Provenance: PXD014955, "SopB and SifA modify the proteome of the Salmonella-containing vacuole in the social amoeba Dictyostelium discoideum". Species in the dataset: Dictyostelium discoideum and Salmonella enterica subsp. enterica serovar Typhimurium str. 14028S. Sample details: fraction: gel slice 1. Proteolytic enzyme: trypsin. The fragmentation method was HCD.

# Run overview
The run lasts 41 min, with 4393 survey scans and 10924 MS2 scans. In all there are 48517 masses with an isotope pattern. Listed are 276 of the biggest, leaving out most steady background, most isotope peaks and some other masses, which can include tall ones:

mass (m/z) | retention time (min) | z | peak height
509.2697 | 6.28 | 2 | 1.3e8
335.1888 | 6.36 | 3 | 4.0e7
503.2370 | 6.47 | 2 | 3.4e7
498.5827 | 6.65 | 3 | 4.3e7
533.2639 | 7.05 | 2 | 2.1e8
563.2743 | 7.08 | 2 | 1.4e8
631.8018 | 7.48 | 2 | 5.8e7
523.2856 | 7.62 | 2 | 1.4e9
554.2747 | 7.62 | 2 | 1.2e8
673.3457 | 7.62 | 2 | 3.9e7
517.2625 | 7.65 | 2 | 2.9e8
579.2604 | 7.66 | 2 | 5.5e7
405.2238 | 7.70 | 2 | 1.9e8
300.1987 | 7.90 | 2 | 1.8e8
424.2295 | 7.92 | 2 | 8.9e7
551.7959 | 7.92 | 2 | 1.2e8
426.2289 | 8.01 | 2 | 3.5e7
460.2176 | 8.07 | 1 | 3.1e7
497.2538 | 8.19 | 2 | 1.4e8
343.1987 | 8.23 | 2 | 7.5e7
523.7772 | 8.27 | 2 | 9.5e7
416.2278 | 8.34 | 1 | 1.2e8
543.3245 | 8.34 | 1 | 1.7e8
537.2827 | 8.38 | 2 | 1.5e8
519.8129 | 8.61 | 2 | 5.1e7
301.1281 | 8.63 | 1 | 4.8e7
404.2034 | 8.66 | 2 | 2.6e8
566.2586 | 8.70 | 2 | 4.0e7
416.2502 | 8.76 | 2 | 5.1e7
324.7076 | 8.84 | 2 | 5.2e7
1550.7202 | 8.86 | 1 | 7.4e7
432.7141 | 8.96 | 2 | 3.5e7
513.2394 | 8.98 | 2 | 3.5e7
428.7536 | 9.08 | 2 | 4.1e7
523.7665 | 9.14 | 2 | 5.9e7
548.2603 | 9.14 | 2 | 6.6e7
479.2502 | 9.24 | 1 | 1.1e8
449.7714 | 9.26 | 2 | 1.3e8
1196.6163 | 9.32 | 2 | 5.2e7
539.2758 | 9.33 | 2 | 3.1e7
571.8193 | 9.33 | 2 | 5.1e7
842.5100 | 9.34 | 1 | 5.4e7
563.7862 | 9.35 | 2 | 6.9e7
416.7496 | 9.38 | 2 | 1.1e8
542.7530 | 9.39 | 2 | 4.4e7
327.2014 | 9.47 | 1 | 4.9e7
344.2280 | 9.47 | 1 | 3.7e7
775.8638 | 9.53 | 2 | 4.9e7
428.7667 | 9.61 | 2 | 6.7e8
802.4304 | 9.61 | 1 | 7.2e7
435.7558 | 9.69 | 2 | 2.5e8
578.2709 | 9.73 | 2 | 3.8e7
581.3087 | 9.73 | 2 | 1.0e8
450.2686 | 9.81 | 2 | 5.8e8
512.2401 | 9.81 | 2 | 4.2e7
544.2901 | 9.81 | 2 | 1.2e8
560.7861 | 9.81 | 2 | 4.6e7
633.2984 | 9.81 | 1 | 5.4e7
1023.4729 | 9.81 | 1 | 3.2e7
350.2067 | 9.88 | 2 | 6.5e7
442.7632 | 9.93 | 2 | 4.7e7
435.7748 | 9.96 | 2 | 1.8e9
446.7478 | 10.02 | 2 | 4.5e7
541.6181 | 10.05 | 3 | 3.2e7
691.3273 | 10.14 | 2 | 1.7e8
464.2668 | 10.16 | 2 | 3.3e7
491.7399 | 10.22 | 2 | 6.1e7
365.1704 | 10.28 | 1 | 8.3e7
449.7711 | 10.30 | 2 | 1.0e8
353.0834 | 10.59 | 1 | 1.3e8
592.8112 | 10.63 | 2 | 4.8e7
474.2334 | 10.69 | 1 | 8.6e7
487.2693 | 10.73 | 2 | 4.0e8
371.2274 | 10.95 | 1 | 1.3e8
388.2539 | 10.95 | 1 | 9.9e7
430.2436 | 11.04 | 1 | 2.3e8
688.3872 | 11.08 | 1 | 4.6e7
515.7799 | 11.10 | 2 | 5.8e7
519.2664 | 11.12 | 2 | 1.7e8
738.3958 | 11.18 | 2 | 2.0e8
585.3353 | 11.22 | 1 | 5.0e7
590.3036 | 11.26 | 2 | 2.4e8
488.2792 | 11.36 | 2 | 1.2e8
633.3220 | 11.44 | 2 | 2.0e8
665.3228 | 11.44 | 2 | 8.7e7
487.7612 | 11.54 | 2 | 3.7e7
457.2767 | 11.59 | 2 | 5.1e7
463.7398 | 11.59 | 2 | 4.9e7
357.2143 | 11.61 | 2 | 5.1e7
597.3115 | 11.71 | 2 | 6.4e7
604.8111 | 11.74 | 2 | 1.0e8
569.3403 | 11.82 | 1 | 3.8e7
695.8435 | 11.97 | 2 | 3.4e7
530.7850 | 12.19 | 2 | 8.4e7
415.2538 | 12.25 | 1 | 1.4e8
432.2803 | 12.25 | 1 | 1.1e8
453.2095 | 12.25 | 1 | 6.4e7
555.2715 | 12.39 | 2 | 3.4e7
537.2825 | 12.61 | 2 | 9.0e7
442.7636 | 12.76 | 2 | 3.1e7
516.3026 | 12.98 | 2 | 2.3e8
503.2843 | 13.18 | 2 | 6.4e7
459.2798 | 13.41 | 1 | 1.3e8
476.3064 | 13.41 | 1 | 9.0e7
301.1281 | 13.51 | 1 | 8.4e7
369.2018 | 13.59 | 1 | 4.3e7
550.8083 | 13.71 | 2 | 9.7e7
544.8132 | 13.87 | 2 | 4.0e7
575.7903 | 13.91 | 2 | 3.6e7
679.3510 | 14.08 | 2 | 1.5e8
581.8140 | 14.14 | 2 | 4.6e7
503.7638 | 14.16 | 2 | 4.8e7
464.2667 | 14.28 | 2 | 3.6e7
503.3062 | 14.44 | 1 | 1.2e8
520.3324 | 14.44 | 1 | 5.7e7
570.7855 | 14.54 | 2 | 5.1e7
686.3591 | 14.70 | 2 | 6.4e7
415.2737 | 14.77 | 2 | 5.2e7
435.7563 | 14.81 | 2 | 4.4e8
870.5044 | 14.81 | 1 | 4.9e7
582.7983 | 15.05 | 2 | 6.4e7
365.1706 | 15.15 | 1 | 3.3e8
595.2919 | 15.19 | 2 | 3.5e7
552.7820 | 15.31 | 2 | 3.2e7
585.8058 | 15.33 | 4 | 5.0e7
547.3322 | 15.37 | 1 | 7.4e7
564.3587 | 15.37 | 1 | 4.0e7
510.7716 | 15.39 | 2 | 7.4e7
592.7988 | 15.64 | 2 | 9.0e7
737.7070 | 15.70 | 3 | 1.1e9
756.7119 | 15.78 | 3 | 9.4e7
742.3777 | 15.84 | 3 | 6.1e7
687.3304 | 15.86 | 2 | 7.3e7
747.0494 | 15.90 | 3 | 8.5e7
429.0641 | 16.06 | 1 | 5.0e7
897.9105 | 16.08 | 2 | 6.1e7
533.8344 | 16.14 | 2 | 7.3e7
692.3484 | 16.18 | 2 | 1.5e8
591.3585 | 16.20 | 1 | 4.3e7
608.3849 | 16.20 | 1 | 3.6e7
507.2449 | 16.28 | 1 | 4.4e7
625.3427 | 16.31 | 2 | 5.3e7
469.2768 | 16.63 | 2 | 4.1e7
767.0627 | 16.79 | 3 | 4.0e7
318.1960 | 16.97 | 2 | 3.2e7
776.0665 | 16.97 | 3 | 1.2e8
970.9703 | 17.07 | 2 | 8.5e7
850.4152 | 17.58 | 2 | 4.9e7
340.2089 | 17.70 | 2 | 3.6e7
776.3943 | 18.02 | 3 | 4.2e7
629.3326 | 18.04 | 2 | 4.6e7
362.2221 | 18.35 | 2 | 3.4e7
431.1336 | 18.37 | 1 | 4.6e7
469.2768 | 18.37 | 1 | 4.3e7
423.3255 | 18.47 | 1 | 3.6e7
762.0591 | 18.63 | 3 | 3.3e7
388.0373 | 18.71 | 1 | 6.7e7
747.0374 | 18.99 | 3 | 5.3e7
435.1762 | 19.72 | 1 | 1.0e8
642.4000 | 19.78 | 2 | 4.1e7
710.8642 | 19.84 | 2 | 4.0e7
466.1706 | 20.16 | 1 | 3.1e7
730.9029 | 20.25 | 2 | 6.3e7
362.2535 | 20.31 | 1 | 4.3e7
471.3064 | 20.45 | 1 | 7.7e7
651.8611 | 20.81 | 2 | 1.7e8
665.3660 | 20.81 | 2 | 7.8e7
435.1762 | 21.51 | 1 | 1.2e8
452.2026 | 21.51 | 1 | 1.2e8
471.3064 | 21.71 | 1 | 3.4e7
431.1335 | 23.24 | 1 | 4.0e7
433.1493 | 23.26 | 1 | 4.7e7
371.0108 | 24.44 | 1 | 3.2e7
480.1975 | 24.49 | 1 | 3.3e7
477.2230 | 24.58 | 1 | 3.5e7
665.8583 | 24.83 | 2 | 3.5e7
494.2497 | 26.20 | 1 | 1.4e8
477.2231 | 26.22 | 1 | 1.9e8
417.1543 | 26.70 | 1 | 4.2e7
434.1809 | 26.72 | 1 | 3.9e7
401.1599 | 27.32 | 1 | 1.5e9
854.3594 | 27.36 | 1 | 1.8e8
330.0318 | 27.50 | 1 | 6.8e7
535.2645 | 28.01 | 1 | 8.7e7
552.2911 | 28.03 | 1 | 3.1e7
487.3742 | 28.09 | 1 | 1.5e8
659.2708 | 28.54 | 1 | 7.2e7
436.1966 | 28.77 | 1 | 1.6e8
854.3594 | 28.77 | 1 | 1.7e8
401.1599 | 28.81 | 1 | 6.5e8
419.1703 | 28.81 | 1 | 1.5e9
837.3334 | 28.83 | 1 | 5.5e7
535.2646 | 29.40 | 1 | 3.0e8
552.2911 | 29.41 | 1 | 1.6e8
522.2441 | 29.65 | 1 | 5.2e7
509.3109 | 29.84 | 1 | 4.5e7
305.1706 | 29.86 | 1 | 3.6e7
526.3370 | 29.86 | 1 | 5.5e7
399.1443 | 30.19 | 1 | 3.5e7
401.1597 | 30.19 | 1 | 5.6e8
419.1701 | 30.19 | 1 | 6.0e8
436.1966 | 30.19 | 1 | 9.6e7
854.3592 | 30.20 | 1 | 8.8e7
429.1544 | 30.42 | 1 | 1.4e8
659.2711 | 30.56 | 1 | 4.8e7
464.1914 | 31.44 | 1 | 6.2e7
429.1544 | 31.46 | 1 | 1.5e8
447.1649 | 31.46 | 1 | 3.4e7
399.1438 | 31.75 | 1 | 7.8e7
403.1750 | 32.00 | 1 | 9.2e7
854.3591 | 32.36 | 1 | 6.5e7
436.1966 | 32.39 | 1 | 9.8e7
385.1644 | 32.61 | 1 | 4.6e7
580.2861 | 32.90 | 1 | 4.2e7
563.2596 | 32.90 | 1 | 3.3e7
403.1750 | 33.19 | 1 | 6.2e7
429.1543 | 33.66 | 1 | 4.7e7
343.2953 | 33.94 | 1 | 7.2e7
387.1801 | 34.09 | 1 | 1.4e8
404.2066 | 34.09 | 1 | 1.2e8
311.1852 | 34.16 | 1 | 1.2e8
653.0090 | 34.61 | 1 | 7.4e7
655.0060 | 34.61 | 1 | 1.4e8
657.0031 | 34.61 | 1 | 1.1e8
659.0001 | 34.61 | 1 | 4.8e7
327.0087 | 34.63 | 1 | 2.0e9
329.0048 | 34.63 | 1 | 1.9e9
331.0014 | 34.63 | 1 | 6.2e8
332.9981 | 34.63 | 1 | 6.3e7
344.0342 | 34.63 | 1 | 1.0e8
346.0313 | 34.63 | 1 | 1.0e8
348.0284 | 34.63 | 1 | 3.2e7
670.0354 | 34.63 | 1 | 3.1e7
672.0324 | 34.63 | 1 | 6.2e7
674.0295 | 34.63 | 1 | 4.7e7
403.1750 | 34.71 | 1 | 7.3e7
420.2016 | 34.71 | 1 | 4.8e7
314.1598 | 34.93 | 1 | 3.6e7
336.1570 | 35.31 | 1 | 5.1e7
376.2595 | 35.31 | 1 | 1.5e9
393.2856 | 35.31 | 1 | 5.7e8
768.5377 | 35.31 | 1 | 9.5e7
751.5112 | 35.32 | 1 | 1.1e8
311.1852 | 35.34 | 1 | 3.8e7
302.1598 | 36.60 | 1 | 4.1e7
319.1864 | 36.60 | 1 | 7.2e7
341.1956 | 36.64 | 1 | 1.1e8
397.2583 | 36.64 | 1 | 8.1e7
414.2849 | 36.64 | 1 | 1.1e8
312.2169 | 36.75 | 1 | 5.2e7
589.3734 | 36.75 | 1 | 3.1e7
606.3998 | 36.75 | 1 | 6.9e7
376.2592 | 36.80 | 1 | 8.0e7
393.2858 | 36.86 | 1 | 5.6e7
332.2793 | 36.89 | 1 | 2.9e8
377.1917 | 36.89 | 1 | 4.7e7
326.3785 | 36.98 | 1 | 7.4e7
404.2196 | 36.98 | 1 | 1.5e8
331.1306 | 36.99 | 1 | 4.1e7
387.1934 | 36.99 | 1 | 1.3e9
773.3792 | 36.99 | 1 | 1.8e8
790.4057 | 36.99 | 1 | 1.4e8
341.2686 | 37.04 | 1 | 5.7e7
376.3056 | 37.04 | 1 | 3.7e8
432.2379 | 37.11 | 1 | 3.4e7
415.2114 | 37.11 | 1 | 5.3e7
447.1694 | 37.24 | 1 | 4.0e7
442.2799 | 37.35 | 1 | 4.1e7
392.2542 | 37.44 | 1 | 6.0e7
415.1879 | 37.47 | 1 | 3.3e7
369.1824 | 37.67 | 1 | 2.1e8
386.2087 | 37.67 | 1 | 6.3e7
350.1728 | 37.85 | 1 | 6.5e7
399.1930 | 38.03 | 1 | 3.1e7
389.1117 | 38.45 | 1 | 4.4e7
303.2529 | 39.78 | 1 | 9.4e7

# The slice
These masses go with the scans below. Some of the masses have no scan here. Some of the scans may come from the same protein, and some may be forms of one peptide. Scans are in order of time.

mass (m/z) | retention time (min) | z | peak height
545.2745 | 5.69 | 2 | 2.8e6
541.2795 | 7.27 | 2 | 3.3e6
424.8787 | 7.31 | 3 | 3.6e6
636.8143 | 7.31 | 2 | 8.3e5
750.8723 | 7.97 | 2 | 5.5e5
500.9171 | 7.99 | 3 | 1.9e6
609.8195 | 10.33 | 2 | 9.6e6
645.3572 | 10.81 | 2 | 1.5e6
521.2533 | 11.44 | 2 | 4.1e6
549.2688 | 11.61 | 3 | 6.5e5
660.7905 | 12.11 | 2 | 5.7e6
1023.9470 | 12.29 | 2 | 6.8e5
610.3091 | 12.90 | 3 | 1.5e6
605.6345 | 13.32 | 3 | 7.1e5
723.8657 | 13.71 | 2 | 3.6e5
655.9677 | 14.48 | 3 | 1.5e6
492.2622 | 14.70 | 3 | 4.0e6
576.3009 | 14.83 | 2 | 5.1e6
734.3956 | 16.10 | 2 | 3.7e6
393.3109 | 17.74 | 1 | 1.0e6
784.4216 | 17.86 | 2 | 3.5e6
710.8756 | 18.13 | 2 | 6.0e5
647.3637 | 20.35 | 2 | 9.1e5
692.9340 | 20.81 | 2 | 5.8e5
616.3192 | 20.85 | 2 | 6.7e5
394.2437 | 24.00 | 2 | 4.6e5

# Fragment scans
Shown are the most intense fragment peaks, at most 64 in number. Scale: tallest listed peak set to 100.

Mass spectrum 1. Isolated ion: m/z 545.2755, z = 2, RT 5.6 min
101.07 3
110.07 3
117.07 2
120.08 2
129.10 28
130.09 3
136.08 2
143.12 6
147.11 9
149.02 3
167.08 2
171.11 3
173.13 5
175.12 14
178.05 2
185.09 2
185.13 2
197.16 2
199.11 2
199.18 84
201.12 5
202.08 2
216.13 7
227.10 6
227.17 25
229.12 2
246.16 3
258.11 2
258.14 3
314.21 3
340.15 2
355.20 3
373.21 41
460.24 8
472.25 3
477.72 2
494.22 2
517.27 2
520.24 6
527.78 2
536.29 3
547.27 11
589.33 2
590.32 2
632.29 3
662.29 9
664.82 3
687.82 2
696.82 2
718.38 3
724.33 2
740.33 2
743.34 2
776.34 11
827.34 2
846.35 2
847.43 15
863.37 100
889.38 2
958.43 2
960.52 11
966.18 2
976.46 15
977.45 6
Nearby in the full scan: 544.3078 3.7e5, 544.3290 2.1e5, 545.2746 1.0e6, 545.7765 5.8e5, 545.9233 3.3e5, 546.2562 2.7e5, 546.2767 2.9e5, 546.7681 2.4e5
Best hit: LLSNDSSPEK (99%)
From: Actin-binding protein F (abpF, Q54ET6)
Peak identities: 147.11 is y1; 373.21 is y3; 460.24 is y4; 547.27 is y5; 662.29 is y6; 776.34 is y7; 863.37 is y8; 976.46 is y9; 227.17 is b2; 314.21 is b3; 129.10 is y1-H2O; 130.09 is y1-NH3; 258.14 is y2-H2O; 355.20 is y3-H2O; 846.35 is y8-NH3; 199.18 is a2; 167.08 is internal SP-H2O; 173.13 is internal LS-CO; 185.09 is internal SP; 199.11 is internal PE-CO; 201.12 is internal LS; 202.08 is internal SN; 227.10 is internal PE

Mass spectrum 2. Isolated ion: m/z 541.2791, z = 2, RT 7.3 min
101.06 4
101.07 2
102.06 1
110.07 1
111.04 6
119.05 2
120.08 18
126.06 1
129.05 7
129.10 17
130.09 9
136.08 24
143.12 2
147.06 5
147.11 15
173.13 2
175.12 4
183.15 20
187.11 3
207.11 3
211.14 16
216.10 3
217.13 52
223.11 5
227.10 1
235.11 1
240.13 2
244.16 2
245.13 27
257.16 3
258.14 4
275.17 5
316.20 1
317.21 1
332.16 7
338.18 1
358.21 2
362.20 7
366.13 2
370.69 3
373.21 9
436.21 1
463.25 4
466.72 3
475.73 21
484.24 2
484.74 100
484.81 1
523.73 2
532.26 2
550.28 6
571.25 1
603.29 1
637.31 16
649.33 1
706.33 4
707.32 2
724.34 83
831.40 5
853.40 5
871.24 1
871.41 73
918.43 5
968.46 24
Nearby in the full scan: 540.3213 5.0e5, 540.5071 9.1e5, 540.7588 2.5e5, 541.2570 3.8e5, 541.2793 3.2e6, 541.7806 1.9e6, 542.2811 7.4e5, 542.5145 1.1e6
Best hit: IPFSSSTSQK (99%)
From: Actin-binding protein F (abpF, Q54ET6)
Peak identities: 147.11 is y1; 275.17 is y2; 362.20 is y3; 463.25 is y4; 550.28 is y5; 637.31 is y6; 724.34 is y7; 871.41 is y8; 436.21 is y8++; 968.46 is y9; 484.74 is y9++; 211.14 is b2; 358.21 is b3; 129.10 is y1-H2O; 130.09 is y1-NH3; 257.16 is y2-H2O; 258.14 is y2-NH3; 706.33 is y7-H2O; 707.32 is y7-NH3; 853.40 is y8-H2O; 475.73 is y9-H2O++; 183.15 is a2; 207.11 is internal FS-CO; 216.10 is internal SQ; 217.13 is internal PF-CO; 235.11 is internal FS; 245.13 is internal PF; 332.16 is internal PFS; 101.07 is imm Q; 120.08 is imm F

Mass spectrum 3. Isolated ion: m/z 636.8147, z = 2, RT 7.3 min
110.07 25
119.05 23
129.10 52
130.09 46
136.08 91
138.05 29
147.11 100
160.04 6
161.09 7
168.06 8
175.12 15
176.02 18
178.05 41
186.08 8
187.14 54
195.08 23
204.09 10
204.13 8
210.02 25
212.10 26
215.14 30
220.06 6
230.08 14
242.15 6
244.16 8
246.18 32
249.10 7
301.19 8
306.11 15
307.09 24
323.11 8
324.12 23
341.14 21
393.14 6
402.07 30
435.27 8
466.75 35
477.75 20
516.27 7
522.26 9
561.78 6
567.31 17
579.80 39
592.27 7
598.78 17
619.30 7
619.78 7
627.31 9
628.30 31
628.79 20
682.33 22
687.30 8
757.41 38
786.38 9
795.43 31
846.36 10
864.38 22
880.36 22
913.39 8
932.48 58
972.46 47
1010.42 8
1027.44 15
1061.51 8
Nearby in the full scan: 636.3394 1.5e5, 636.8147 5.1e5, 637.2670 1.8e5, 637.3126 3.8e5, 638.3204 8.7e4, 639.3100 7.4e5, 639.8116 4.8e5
Best hit: NPEHLDSAYVK (99%)
From: Actin-binding protein F (abpF, Q54ET6)
Peak identities: 147.11 is y1; 246.18 is y2; 567.31 is y5; 682.33 is y6; 795.43 is y7; 932.48 is y8; 466.75 is y8++; 1061.51 is y9; 579.80 is y10++; 212.10 is b2; 341.14 is b3; 864.38 is b8; 1027.44 is b9; 129.10 is y1-H2O; 130.09 is y1-NH3; 522.26 is y9-H2O++; 195.08 is b2-NH3; 324.12 is b3-NH3; 1010.42 is b9-NH3; 628.30 is prec-NH3++; 592.27 is internal PEHLD; 110.07 is imm H; 136.08 is imm Y

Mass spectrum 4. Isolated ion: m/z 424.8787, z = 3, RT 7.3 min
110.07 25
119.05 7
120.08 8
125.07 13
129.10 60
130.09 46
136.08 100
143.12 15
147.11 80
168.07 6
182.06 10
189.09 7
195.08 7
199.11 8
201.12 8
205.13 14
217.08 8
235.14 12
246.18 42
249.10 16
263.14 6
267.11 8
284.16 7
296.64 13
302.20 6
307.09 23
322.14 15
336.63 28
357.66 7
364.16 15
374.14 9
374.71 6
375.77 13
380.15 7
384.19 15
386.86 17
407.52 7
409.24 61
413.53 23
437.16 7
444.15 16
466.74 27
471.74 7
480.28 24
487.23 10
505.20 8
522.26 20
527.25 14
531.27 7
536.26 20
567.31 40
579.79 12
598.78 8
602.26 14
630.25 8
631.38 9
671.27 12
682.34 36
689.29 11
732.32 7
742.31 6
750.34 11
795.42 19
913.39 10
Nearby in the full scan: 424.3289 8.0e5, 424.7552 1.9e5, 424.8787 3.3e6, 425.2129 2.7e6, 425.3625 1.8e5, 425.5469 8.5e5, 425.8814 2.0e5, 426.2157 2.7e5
The same neutral mass as scan 3, at another charge and at about the same time. Shared peaks include that scan's y1, y2, y5, y6, y7, y8++ and y10++.
Best hit: NPEHLDSAYVK (99%)
From: Actin-binding protein F (abpF, Q54ET6)
Peak identities: 147.11 is y1; 246.18 is y2; 409.24 is y3; 205.13 is y3++; 480.28 is y4; 567.31 is y5; 284.16 is y5++; 682.34 is y6; 795.42 is y7; 466.74 is y8++; 531.27 is y9++; 579.79 is y10++; 386.86 is y10+++; 129.10 is y1-H2O; 130.09 is y1-NH3; 522.26 is y9-H2O++; 195.08 is b2-NH3; 689.29 is b6-NH3; 235.14 is internal YV-CO; 249.10 is internal EH-H2O; 263.14 is internal YV; 267.11 is internal EH; 322.14 is internal SAY; 364.16 is internal PEH; 437.16 is internal DSAY; 110.07 is imm H; 136.08 is imm Y

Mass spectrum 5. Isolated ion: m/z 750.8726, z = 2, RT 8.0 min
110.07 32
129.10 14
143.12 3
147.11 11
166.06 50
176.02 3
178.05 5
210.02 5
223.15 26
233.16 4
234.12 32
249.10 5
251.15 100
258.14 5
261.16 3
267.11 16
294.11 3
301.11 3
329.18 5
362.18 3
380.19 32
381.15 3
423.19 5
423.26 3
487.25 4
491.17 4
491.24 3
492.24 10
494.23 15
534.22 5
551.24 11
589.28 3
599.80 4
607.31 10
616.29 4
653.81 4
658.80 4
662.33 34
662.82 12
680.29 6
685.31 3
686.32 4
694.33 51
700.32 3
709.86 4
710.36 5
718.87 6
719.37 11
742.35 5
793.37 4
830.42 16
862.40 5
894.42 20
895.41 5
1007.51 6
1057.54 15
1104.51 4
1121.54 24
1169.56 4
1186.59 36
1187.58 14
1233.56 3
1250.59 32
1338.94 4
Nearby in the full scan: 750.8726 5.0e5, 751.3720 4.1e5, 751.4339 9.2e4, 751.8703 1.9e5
Best hit: IHENLTLEQM(+15.99)EK (99%)
From: Actin-binding protein F (abpF, Q54ET6)
Peak identities: 147.11 is y1; 423.19 is y3; 551.24 is y4; 680.29 is y5; 793.37 is y6; 894.42 is y7; 1007.51 is y8; 1121.54 is y9; 1250.59 is y10; 694.33 is y11++; 251.15 is b2; 380.19 is b3; 494.23 is b4; 607.31 is b5; 129.10 is y1-H2O; 258.14 is y2-H2O; 487.25 is y4-CH4SO; 534.22 is y4-NH3; 616.29 is y5-CH4SO; 830.42 is y7-CH4SO; 1104.51 is y9-NH3; 1186.59 is y10-CH4SO; 1233.56 is y10-NH3; 662.33 is y11-CH4SO++; 685.31 is y11-H2O++; 362.18 is b3-H2O; 223.15 is a2; 718.87 is prec-CH4SO++; 742.35 is prec-NH3++; 249.10 is internal HE-H2O; 267.11 is internal HE; 329.18 is internal NLT; 110.07 is imm H

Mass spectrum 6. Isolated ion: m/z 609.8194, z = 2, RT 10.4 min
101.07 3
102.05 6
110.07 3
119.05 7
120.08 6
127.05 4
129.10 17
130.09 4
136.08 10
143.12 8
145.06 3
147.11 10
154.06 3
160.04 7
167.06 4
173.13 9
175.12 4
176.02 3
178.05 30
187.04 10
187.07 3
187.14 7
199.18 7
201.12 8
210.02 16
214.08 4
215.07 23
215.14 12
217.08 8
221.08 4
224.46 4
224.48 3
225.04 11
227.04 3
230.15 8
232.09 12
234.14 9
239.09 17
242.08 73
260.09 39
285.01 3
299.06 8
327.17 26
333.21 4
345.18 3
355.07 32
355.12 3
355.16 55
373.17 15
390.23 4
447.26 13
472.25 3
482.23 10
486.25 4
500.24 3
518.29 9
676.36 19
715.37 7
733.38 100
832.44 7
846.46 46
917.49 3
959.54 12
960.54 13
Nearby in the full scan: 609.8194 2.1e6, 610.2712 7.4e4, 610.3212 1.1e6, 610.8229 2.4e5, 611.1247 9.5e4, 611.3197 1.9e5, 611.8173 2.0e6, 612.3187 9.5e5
Best hit: EKDIQSNEKK (50%)
From: Uncharacterized protein (DDB_G0271534, Q86JI0), if the peptide is right
Peak identities: 147.11 is y1; 518.29 is y4; 733.38 is y6; 846.46 is y7; 373.17 is b3; 486.25 is b4; 129.10 is y1-H2O; 130.09 is y1-NH3; 715.37 is y6-H2O; 472.25 is y8-H2O++; 355.16 is b3-H2O; 102.05 is a1; 230.15 is a2; 345.18 is a3; 101.07 is imm Q

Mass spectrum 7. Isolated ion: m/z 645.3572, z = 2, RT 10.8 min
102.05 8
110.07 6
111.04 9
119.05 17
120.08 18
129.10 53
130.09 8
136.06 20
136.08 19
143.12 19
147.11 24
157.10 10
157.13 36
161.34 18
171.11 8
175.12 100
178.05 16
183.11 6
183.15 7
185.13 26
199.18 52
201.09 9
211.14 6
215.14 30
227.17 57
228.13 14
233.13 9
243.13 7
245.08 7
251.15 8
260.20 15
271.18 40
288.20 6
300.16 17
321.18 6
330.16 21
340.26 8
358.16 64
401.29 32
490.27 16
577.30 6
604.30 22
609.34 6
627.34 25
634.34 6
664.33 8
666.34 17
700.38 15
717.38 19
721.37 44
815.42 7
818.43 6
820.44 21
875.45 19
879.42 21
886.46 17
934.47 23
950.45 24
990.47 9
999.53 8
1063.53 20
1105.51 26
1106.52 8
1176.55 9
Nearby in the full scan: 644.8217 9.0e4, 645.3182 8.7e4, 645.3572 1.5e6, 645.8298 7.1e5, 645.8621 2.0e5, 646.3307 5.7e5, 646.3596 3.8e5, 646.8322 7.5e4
Best hit: LLIANTSSPM(+15.99)VK (99%)
From: AP-2 complex subunit alpha-2 (ap2a1-1, Q86KI1)
Peak identities: 147.11 is y1; 490.27 is y4; 577.30 is y5; 664.33 is y6; 879.42 is y8; 950.45 is y9; 1063.53 is y10; 227.17 is b2; 340.26 is b3; 129.10 is y1-H2O; 130.09 is y1-NH3; 815.42 is y8-CH4SO; 886.46 is y9-CH4SO; 199.18 is a2

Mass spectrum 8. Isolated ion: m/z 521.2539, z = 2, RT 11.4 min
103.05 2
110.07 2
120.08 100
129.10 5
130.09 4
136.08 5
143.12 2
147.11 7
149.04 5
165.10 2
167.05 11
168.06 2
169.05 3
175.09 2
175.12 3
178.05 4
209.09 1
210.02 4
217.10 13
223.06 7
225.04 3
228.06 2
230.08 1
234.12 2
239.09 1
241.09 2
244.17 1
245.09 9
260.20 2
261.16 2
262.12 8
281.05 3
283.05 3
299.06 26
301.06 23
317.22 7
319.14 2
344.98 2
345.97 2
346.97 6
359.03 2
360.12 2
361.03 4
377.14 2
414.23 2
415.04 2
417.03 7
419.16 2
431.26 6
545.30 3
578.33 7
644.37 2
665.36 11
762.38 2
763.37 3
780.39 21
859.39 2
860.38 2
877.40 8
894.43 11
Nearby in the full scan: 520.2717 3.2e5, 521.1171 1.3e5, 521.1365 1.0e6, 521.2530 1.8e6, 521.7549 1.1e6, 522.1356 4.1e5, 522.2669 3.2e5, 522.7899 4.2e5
Best hit: FNDSFNGLK (99%)
From: Actin-binding protein F (abpF, Q54ET6)
Peak identities: 147.11 is y1; 260.20 is y2; 317.22 is y3; 431.26 is y4; 578.33 is y5; 665.36 is y6; 780.39 is y7; 894.43 is y8; 262.12 is b2; 377.14 is b3; 129.10 is y1-H2O; 130.09 is y1-NH3; 414.23 is y4-NH3; 762.38 is y7-H2O; 763.37 is y7-NH3; 245.09 is b2-NH3; 360.12 is b3-NH3; 234.12 is a2; 230.08 is internal ND; 319.14 is internal FNG; 120.08 is imm F

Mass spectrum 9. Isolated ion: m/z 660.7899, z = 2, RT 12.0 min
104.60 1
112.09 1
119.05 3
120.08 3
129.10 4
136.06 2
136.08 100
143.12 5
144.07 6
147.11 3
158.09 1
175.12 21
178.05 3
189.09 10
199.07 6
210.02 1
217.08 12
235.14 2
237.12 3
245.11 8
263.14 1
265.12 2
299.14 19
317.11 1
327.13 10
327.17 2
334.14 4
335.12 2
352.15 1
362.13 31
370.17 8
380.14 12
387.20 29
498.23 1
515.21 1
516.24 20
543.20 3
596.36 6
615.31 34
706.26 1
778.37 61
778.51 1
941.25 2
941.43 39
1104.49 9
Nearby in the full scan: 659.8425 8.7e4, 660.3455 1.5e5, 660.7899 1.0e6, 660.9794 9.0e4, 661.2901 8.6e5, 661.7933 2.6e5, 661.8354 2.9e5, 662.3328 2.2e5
Best hit: DTYYYVEPDR (99%)
From: Actin-binding protein F (abpF, Q54ET6)
Peak identities: 175.12 is y1; 387.20 is y3; 516.24 is y4; 615.31 is y5; 778.37 is y6; 941.43 is y7; 1104.49 is y8; 217.08 is b2; 380.14 is b3; 543.20 is b4; 706.26 is b5; 158.09 is y1-NH3; 370.17 is y3-NH3; 498.23 is y4-H2O; 199.07 is b2-H2O; 362.13 is b3-H2O; 189.09 is a2; 352.15 is a3; 515.21 is a4; 235.14 is internal YV-CO; 237.12 is internal TY-CO; 263.14 is internal YV; 265.12 is internal TY; 299.14 is internal YY-CO; 327.13 is internal YY; 112.09 is imm R-NH3; 136.08 is imm Y

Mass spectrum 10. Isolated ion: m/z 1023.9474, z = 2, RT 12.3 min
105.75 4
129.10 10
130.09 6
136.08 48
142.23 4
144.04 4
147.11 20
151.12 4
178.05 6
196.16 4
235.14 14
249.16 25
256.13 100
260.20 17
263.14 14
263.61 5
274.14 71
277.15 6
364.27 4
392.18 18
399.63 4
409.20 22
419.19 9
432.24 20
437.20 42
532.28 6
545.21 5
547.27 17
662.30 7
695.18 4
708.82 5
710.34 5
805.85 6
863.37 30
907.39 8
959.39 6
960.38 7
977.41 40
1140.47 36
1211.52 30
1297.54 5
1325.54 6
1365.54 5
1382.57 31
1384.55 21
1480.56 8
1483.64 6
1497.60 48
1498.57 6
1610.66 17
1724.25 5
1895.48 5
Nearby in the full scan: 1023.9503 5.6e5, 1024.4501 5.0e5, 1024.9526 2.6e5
Best hit: SSVYIDGNAYNSNDDGDIK (99%)
From: Actin-binding protein F (abpF, Q54ET6)
Peak identities: 147.11 is y1; 260.20 is y2; 432.24 is y4; 547.27 is y5; 662.30 is y6; 863.37 is y8; 977.41 is y9; 1140.47 is y10; 1211.52 is y11; 1325.54 is y12; 1382.57 is y13; 1497.60 is y14; 805.85 is y15++; 274.14 is b3; 437.20 is b4; 129.10 is y1-H2O; 130.09 is y1-NH3; 959.39 is y9-H2O; 960.38 is y9-NH3; 1365.54 is y13-NH3; 1480.56 is y14-NH3; 256.13 is b3-H2O; 419.19 is b4-H2O; 532.28 is b5-H2O; 409.20 is a4; 235.14 is internal VY-CO; 249.16 is internal YI-CO; 263.14 is internal VY; 277.15 is internal YI; 392.18 is internal YID; 136.08 is imm Y

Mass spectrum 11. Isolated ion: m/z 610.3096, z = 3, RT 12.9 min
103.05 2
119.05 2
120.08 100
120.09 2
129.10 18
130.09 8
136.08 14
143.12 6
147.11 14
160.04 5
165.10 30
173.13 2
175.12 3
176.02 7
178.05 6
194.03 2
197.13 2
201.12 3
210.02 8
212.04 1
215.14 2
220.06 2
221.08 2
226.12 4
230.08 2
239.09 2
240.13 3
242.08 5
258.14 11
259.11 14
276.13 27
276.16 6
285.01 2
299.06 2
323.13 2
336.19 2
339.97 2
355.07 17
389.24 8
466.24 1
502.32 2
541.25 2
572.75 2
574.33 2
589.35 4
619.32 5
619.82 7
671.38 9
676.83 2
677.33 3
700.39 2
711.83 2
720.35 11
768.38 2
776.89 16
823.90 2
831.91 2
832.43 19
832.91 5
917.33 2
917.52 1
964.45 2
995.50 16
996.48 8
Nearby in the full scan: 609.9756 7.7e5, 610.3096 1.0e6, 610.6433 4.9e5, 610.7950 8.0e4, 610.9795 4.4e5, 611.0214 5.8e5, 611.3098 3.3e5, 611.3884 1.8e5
Best hit: FQISDNKYDQSIIEK picked at isotope +1 (99%)
From: Actin-binding protein F (abpF, Q54ET6)
Peak identities: 147.11 is y1; 276.16 is y2; 389.24 is y3; 502.32 is y4; 589.35 is y5; 832.43 is y7; 995.50 is y8; 619.32 is y10++; 676.83 is y11++; 276.13 is b2; 996.48 is b8; 720.35 is b12++; 776.89 is b13++; 129.10 is y1-H2O; 130.09 is y1-NH3; 258.14 is y2-H2O; 700.39 is y6-NH3; 831.91 is y14-H2O++; 259.11 is b2-NH3; 711.83 is b12-NH3++; 768.38 is b13-NH3++; 832.91 is b14-NH3++; 173.13 is internal IS-CO; 201.12 is internal IS; 230.08 is internal DN; 120.08 is imm F; 136.08 is imm Y; 619.82 is y10++ isotope; 677.33 is y11++ isotope

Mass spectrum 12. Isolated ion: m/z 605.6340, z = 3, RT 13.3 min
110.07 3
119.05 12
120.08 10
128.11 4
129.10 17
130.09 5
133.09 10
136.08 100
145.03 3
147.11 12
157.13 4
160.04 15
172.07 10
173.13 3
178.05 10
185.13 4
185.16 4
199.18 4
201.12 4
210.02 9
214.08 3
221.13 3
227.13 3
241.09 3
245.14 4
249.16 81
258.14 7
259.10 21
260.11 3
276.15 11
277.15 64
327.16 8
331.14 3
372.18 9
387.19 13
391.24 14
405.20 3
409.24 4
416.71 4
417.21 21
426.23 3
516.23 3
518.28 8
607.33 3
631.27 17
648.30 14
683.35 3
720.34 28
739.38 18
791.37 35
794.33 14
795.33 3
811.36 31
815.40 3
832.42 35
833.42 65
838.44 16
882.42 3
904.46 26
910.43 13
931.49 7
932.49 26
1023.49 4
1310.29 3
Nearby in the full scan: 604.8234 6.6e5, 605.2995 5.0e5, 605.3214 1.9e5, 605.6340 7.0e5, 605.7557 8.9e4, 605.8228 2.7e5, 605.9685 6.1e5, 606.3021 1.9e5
Best hit: KFEENYVLASDIEEK picked at isotope +1 (99%)
From: Actin-binding protein F (abpF, Q54ET6)
Peak identities: 147.11 is y1; 276.15 is y2; 405.20 is y3; 518.28 is y4; 720.34 is y6; 791.37 is y7; 904.46 is y8; 648.30 is b5; 811.36 is b6; 910.43 is b7; 129.10 is y1-H2O; 130.09 is y1-NH3; 258.14 is y2-H2O; 387.19 is y3-H2O; 631.27 is b5-NH3; 794.33 is b6-NH3; 120.08 is imm F; 136.08 is imm Y

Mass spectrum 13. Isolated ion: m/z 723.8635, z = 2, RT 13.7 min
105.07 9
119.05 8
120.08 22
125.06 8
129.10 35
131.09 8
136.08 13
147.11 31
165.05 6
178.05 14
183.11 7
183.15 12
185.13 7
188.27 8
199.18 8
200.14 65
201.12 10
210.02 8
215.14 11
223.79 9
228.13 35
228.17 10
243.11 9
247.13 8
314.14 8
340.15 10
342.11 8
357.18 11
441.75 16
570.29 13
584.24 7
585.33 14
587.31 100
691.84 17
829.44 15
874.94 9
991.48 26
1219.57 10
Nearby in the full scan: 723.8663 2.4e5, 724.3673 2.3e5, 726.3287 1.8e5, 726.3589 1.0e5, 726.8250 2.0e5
Best hit: NLENFEIPANASK (90%)
From: SH3 domain-containing protein (docA, Q54DS6)
Peak identities: 147.11 is y1; 587.31 is y6; 829.44 is y8; 228.13 is b2; 357.18 is b3; 129.10 is y1-H2O; 570.29 is y6-NH3; 340.15 is b3-NH3; 200.14 is a2; 120.08 is imm F

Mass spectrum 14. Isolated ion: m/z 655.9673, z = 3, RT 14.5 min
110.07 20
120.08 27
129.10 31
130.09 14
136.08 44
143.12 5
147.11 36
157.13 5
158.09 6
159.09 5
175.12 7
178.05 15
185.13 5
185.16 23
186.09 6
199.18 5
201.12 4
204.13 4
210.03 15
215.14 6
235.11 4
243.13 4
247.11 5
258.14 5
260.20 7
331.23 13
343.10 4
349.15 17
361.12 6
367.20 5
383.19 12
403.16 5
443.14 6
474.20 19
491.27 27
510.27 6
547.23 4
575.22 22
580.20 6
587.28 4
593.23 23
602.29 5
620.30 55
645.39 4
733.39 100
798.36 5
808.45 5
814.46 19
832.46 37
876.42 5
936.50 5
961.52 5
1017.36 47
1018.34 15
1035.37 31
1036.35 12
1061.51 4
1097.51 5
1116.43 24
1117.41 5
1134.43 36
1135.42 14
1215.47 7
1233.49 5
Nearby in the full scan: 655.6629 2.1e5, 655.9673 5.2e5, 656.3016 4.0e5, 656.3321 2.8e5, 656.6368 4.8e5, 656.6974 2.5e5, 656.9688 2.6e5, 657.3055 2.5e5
Best hit: EYYHPDDDVVIEC(+57.02)AIK (99%)
From: Actin-binding protein F (abpF, Q54ET6)
Peak identities: 147.11 is y1; 260.20 is y2; 331.23 is y3; 491.27 is y4; 620.30 is y5; 733.39 is y6; 367.20 is y6++; 832.46 is y7; 593.23 is b4; 403.16 is b6++; 1035.37 is b8; 1134.43 is b9; 1233.49 is b10; 129.10 is y1-H2O; 130.09 is y1-NH3; 602.29 is y5-H2O; 814.46 is y7-H2O; 575.22 is b4-H2O; 1017.36 is b8-H2O; 1116.43 is b9-H2O; 157.13 is internal AI-CO; 185.13 is internal AI; 215.14 is internal IE-CO; 243.13 is internal IE; 343.10 is internal EC(+57.02)A-H2O; 361.12 is internal EC(+57.02)A; 443.14 is internal PDDD; 474.20 is internal IEC(+57.02)A; 110.07 is imm H; 136.08 is imm Y

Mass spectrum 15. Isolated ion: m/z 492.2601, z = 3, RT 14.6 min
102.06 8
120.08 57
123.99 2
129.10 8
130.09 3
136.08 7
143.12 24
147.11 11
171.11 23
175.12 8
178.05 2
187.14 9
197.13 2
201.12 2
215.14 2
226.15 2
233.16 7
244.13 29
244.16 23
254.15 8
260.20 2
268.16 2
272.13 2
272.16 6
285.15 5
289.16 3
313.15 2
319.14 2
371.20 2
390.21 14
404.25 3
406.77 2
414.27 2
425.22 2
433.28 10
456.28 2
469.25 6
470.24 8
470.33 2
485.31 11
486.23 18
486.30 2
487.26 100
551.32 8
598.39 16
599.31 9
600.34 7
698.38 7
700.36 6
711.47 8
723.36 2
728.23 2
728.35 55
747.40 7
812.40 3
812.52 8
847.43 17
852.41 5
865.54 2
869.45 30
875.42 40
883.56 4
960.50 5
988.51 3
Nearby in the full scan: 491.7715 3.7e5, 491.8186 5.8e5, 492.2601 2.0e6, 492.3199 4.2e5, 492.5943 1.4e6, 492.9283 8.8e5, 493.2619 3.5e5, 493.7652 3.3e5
Best hit: DRVDIEFLPTNR (99%)
From: Actin-binding protein F (abpF, Q54ET6)
Peak identities: 175.12 is y1; 289.16 is y2; 390.21 is y3; 487.26 is y4; 244.13 is y4++; 600.34 is y5; 747.40 is y6; 272.13 is b2; 371.20 is b3; 486.23 is b4; 599.31 is b5; 728.35 is b6; 875.42 is b7; 988.51 is b8; 469.25 is y4-H2O; 470.24 is y4-NH3; 700.36 is a6; 847.43 is a7; 313.15 is internal PTN; 102.06 is imm E; 120.08 is imm F
Likely interfering peptide: VATLLAGLPK/2 at m/z 491.82, with 147.11 is y1; 171.11 is b2; 244.16 is y2; 272.16 is b3; 414.27 is y4; 485.31 is y5; 598.39 is y6; 711.47 is y7; 812.52 is y8; 883.56 is y9

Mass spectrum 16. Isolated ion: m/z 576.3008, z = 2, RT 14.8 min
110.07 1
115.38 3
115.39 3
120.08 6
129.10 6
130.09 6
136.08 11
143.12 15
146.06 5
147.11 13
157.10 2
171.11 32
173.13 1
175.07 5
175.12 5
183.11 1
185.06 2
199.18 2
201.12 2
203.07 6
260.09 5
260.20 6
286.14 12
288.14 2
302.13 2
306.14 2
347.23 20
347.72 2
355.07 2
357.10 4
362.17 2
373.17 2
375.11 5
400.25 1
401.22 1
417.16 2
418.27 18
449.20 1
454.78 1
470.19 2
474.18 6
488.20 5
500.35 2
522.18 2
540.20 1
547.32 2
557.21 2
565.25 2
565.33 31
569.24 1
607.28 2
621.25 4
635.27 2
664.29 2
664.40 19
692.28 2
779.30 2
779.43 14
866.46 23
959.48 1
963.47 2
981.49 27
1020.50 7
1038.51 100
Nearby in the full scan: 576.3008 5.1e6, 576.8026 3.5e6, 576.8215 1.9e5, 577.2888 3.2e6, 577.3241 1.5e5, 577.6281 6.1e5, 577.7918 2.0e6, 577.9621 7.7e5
Best hit: IGDSDVFASLK (99%)
From: Actin-binding protein F (abpF, Q54ET6)
Peak identities: 147.11 is y1; 260.20 is y2; 347.23 is y3; 418.27 is y4; 565.33 is y5; 664.40 is y6; 779.43 is y7; 866.46 is y8; 981.49 is y9; 1038.51 is y10; 171.11 is b2; 286.14 is b3; 373.17 is b4; 488.20 is b5; 129.10 is y1-H2O; 130.09 is y1-NH3; 400.25 is y4-H2O; 547.32 is y5-H2O; 963.47 is y9-H2O; 1020.50 is y10-H2O; 470.19 is b5-H2O; 143.12 is a2; 173.13 is internal SL-CO; 175.07 is internal DS-CO; 183.11 is internal SL-H2O; 185.06 is internal DS-H2O; 201.12 is internal SL; 203.07 is internal DS; 260.09 is internal GDS; 288.14 is internal FAS-H2O; 302.13 is internal SDV; 306.14 is internal FAS; 362.17 is internal DVF; 375.11 is internal GDSD; 417.16 is internal DSDV; 120.08 is imm F

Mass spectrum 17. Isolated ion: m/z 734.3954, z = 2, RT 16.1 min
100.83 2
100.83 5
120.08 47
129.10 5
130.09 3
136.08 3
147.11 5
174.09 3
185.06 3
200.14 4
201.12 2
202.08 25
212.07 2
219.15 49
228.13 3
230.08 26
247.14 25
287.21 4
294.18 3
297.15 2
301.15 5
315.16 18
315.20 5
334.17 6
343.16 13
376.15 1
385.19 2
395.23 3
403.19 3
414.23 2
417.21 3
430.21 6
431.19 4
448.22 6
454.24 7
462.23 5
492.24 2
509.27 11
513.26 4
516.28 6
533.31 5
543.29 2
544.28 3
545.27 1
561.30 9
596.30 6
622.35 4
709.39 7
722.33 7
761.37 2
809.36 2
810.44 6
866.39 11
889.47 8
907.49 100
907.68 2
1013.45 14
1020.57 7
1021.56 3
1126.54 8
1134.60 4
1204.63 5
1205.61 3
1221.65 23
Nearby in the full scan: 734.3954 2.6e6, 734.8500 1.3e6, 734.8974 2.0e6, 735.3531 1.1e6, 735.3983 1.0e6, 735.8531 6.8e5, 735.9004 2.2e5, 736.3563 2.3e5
Best hit: FVSNLPTSLNTFK (99%)
From: Actin-binding protein F (abpF, Q54ET6)
Peak identities: 147.11 is y1; 294.18 is y2; 395.23 is y3; 509.27 is y4; 622.35 is y5; 709.39 is y6; 810.44 is y7; 907.49 is y8; 454.24 is y8++; 1020.57 is y9; 1134.60 is y10; 1221.65 is y11; 247.14 is b2; 334.17 is b3; 448.22 is b4; 561.30 is b5; 129.10 is y1-H2O; 130.09 is y1-NH3; 492.24 is y4-NH3; 889.47 is y8-H2O; 1204.63 is y11-NH3; 430.21 is b4-H2O; 431.19 is b4-NH3; 543.29 is b5-H2O; 544.28 is b5-NH3; 219.15 is a2; 533.31 is a5; 174.09 is internal SN-CO; 200.14 is internal NL-CO; 201.12 is internal SL; 202.08 is internal SN; 228.13 is internal NL; 297.15 is internal SNL-H2O; 301.15 is internal VSN; 315.16 is internal SNL; 414.23 is internal VSNL; 513.26 is internal PTSLN; 120.08 is imm F
Likely interfering peptide: DNILFGSPYDEAK/2 at m/z 734.85, with 230.08 is b2; 343.16 is b3; 722.33 is y6; 809.36 is y7; 866.39 is y8; 1013.45 is y9; 1126.54 is y10

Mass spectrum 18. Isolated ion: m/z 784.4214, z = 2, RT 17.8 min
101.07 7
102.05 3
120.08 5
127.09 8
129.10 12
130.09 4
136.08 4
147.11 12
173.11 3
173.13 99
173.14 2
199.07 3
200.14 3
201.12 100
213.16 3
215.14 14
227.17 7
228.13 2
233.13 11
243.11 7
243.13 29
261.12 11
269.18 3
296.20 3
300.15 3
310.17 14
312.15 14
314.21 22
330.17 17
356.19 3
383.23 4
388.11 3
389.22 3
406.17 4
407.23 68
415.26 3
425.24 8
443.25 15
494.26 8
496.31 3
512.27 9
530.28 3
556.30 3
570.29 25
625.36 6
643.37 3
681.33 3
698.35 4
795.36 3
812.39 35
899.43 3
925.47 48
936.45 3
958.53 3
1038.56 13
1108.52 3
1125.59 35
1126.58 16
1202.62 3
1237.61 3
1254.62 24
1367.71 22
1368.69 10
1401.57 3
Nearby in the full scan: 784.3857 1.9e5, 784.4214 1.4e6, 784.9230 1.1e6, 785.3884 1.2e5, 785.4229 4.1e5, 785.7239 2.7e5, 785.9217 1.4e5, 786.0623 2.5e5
Best hit: TVIESIINQYPYK (99%)
From: Actin-binding protein F (abpF, Q54ET6)
Peak identities: 147.11 is y1; 310.17 is y2; 407.23 is y3; 570.29 is y4; 698.35 is y5; 812.39 is y6; 925.47 is y7; 1038.56 is y8; 1125.59 is y9; 1254.62 is y10; 1367.71 is y11; 201.12 is b2; 314.21 is b3; 443.25 is b4; 530.28 is b5; 643.37 is b6; 129.10 is y1-H2O; 130.09 is y1-NH3; 389.22 is y3-H2O; 681.33 is y5-NH3; 795.36 is y6-NH3; 1237.61 is y10-NH3; 296.20 is b3-H2O; 425.24 is b4-H2O; 512.27 is b5-H2O; 625.36 is b6-H2O; 173.13 is a2; 415.26 is a4; 200.14 is internal IN-CO; 213.16 is internal VI; 215.14 is internal IE-CO; 227.17 is internal II; 228.13 is internal IN; 233.13 is internal YP-CO; 243.11 is internal NQ; 243.13 is internal IE; 261.12 is internal YP; 312.15 is internal IES-H2O; 330.17 is internal IES; 356.19 is internal INQ; 406.17 is internal NQY; 101.07 is imm Q; 102.05 is imm E; 136.08 is imm Y

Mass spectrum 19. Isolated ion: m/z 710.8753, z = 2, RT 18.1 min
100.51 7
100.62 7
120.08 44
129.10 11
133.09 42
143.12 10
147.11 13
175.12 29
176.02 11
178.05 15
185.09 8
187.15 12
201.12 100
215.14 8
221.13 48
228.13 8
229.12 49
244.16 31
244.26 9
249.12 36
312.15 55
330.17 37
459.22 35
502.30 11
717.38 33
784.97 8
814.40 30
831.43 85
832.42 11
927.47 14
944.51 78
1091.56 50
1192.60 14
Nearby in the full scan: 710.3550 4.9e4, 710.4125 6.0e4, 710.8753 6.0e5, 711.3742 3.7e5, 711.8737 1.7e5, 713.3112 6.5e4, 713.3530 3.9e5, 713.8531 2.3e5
Best hit: DITFLNSQDLVR (99%)
From: SH3 domain-containing protein (docA, Q54DS6)
Peak identities: 175.12 is y1; 502.30 is y4; 717.38 is y6; 831.43 is y7; 944.51 is y8; 229.12 is b2; 330.17 is b3; 814.40 is y7-NH3; 312.15 is b3-H2O; 459.22 is b4-H2O; 201.12 is a2; 187.15 is internal IT-CO; 215.14 is internal IT; 221.13 is internal TF-CO; 228.13 is internal LN; 249.12 is internal TF; 120.08 is imm F

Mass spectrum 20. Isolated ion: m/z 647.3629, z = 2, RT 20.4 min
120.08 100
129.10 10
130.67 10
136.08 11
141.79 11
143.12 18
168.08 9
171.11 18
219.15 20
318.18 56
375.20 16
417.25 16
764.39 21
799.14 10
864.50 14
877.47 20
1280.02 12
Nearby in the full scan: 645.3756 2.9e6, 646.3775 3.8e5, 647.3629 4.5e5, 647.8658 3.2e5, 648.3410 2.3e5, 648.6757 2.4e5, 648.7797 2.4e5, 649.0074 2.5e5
Best hit: GIFVIEFIGNGK (90%)
From: Actin-binding protein F (abpF, Q54ET6)
Peak identities: 375.20 is y4; 764.39 is y7; 877.47 is y8; 171.11 is b2; 318.18 is b3; 417.25 is b4; 129.10 is y1-H2O; 143.12 is a2; 120.08 is imm F

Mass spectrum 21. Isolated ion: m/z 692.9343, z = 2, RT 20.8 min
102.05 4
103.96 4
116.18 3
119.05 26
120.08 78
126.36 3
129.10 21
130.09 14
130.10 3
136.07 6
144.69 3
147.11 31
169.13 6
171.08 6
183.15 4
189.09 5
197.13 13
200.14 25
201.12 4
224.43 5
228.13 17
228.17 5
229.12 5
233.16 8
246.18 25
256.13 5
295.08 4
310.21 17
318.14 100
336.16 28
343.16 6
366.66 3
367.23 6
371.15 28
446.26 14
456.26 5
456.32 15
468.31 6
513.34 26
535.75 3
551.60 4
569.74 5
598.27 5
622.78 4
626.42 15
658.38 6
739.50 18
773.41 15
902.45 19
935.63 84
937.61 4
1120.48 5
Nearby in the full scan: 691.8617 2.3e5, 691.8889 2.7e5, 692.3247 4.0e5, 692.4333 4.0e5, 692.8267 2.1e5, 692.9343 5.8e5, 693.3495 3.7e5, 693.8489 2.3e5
Best hit: STFIPVLIGPIVK picked at isotope +1 (99%)
From: SH3 domain-containing protein (docA, Q54DS6)
Peak identities: 147.11 is y1; 246.18 is y2; 456.32 is y4; 513.34 is y5; 626.42 is y6; 739.50 is y7; 935.63 is y9; 468.31 is y9++; 189.09 is b2; 336.16 is b3; 129.10 is y1-H2O; 130.09 is y1-NH3; 228.17 is y2-H2O; 171.08 is b2-H2O; 318.14 is b3-H2O; 169.13 is internal PV-CO; 197.13 is internal PV; 310.21 is internal IPV; 367.23 is internal GPIV; 120.08 is imm F

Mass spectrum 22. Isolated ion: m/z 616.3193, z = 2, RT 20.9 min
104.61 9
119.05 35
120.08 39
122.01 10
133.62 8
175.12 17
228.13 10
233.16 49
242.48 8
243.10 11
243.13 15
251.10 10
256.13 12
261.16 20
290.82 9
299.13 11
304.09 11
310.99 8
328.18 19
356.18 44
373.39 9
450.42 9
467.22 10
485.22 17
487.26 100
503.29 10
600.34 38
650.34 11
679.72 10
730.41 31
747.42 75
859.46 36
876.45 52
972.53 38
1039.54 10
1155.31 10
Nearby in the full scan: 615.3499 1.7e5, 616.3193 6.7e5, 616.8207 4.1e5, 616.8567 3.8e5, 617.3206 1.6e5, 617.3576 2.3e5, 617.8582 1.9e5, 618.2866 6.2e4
Compared with scan 15, the neutral mass is about 243.13 Da lighter. The peaks in common include scan 15's y1, y4, y5 and y6. Shifted by that mass: that scan's b4 to 243.10 (b2 here), b5 to 356.18 (b3 here), b6 to 485.22 (b4 here).
Best hit: (+27.99)-VDIEFLPTNR (90%)
From: Actin-binding protein F (abpF, Q54ET6)
Peak identities: 175.12 is y1; 487.26 is y4; 600.34 is y5; 747.42 is y6; 876.45 is y7; 243.10 is b2; 356.18 is b3; 485.22 is b4; 467.22 is b4-H2O; 328.18 is a3; 233.16 is internal FL-CO; 243.13 is internal IE; 261.16 is internal FL; 120.08 is imm F

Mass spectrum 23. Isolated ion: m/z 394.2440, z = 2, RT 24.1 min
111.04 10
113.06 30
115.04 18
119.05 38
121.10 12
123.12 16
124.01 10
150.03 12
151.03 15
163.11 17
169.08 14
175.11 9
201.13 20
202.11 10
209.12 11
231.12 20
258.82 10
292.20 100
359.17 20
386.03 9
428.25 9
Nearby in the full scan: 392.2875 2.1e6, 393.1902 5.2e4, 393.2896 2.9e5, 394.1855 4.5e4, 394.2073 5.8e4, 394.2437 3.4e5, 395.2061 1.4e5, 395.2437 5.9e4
Best hit: unassigned

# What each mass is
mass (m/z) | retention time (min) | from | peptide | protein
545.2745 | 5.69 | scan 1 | LLSNDSSPEK | abpF
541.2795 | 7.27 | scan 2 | IPFSSSTSQK | abpF
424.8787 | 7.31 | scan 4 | NPEHLDSAYVK | abpF
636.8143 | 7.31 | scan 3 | NPEHLDSAYVK | abpF
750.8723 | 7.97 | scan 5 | IHENLTLEQM(+15.99)EK | abpF
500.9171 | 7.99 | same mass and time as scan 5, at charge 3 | IHENLTLEQM(+15.99)EK | abpF
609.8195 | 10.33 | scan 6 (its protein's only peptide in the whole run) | EKDIQSNEKK (uncertain) | Uncharacterized protein (Q86JI0), if the peptide is right (rests on one peptide)
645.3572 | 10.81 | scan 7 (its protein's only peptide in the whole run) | LLIANTSSPM(+15.99)VK | ap2a1-1 (rests on one peptide)
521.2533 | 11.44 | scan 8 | FNDSFNGLK | abpF
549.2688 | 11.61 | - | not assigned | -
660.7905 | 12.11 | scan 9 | DTYYYVEPDR | abpF
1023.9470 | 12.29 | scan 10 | SSVYIDGNAYNSNDDGDIK | abpF
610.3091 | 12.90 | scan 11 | FQISDNKYDQSIIEK picked at isotope +1 | abpF
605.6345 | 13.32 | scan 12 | KFEENYVLASDIEEK picked at isotope +1 | abpF
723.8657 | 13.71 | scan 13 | NLENFEIPANASK | docA
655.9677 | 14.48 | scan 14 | EYYHPDDDVVIEC(+57.02)AIK | abpF
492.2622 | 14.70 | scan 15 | DRVDIEFLPTNR | abpF
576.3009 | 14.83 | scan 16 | IGDSDVFASLK | abpF
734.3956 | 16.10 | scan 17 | FVSNLPTSLNTFK | abpF
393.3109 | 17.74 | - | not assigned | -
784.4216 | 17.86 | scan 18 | TVIESIINQYPYK | abpF
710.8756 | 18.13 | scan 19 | DITFLNSQDLVR | docA
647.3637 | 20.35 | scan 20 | GIFVIEFIGNGK | abpF
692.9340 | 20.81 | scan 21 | STFIPVLIGPIVK picked at isotope +1 | docA
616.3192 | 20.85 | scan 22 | (+27.99)-VDIEFLPTNR | abpF
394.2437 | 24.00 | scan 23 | not assigned | -

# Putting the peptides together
- Scans 1, 2, 3, 4, 5, 8, 9, 10, 11, 12, 14, 15, 16, 17, 18, 20 and 22: 16 peptides of Actin-binding protein F (abpF, Q54ET6). These scans cover residues 8-22, 176-188, 244-255, 260-270, 302-314, 324-338, 345-354, 364-372, 418-427, 443-470, 537-548, 585-613 and 621-631 of its 2364 residues.
- Scans 13, 19 and 21: 3 peptides of SH3 domain-containing protein (docA, Q54DS6). These scans cover residues 1065-1076, 1163-1175 and 1652-1664 of its 2221 residues.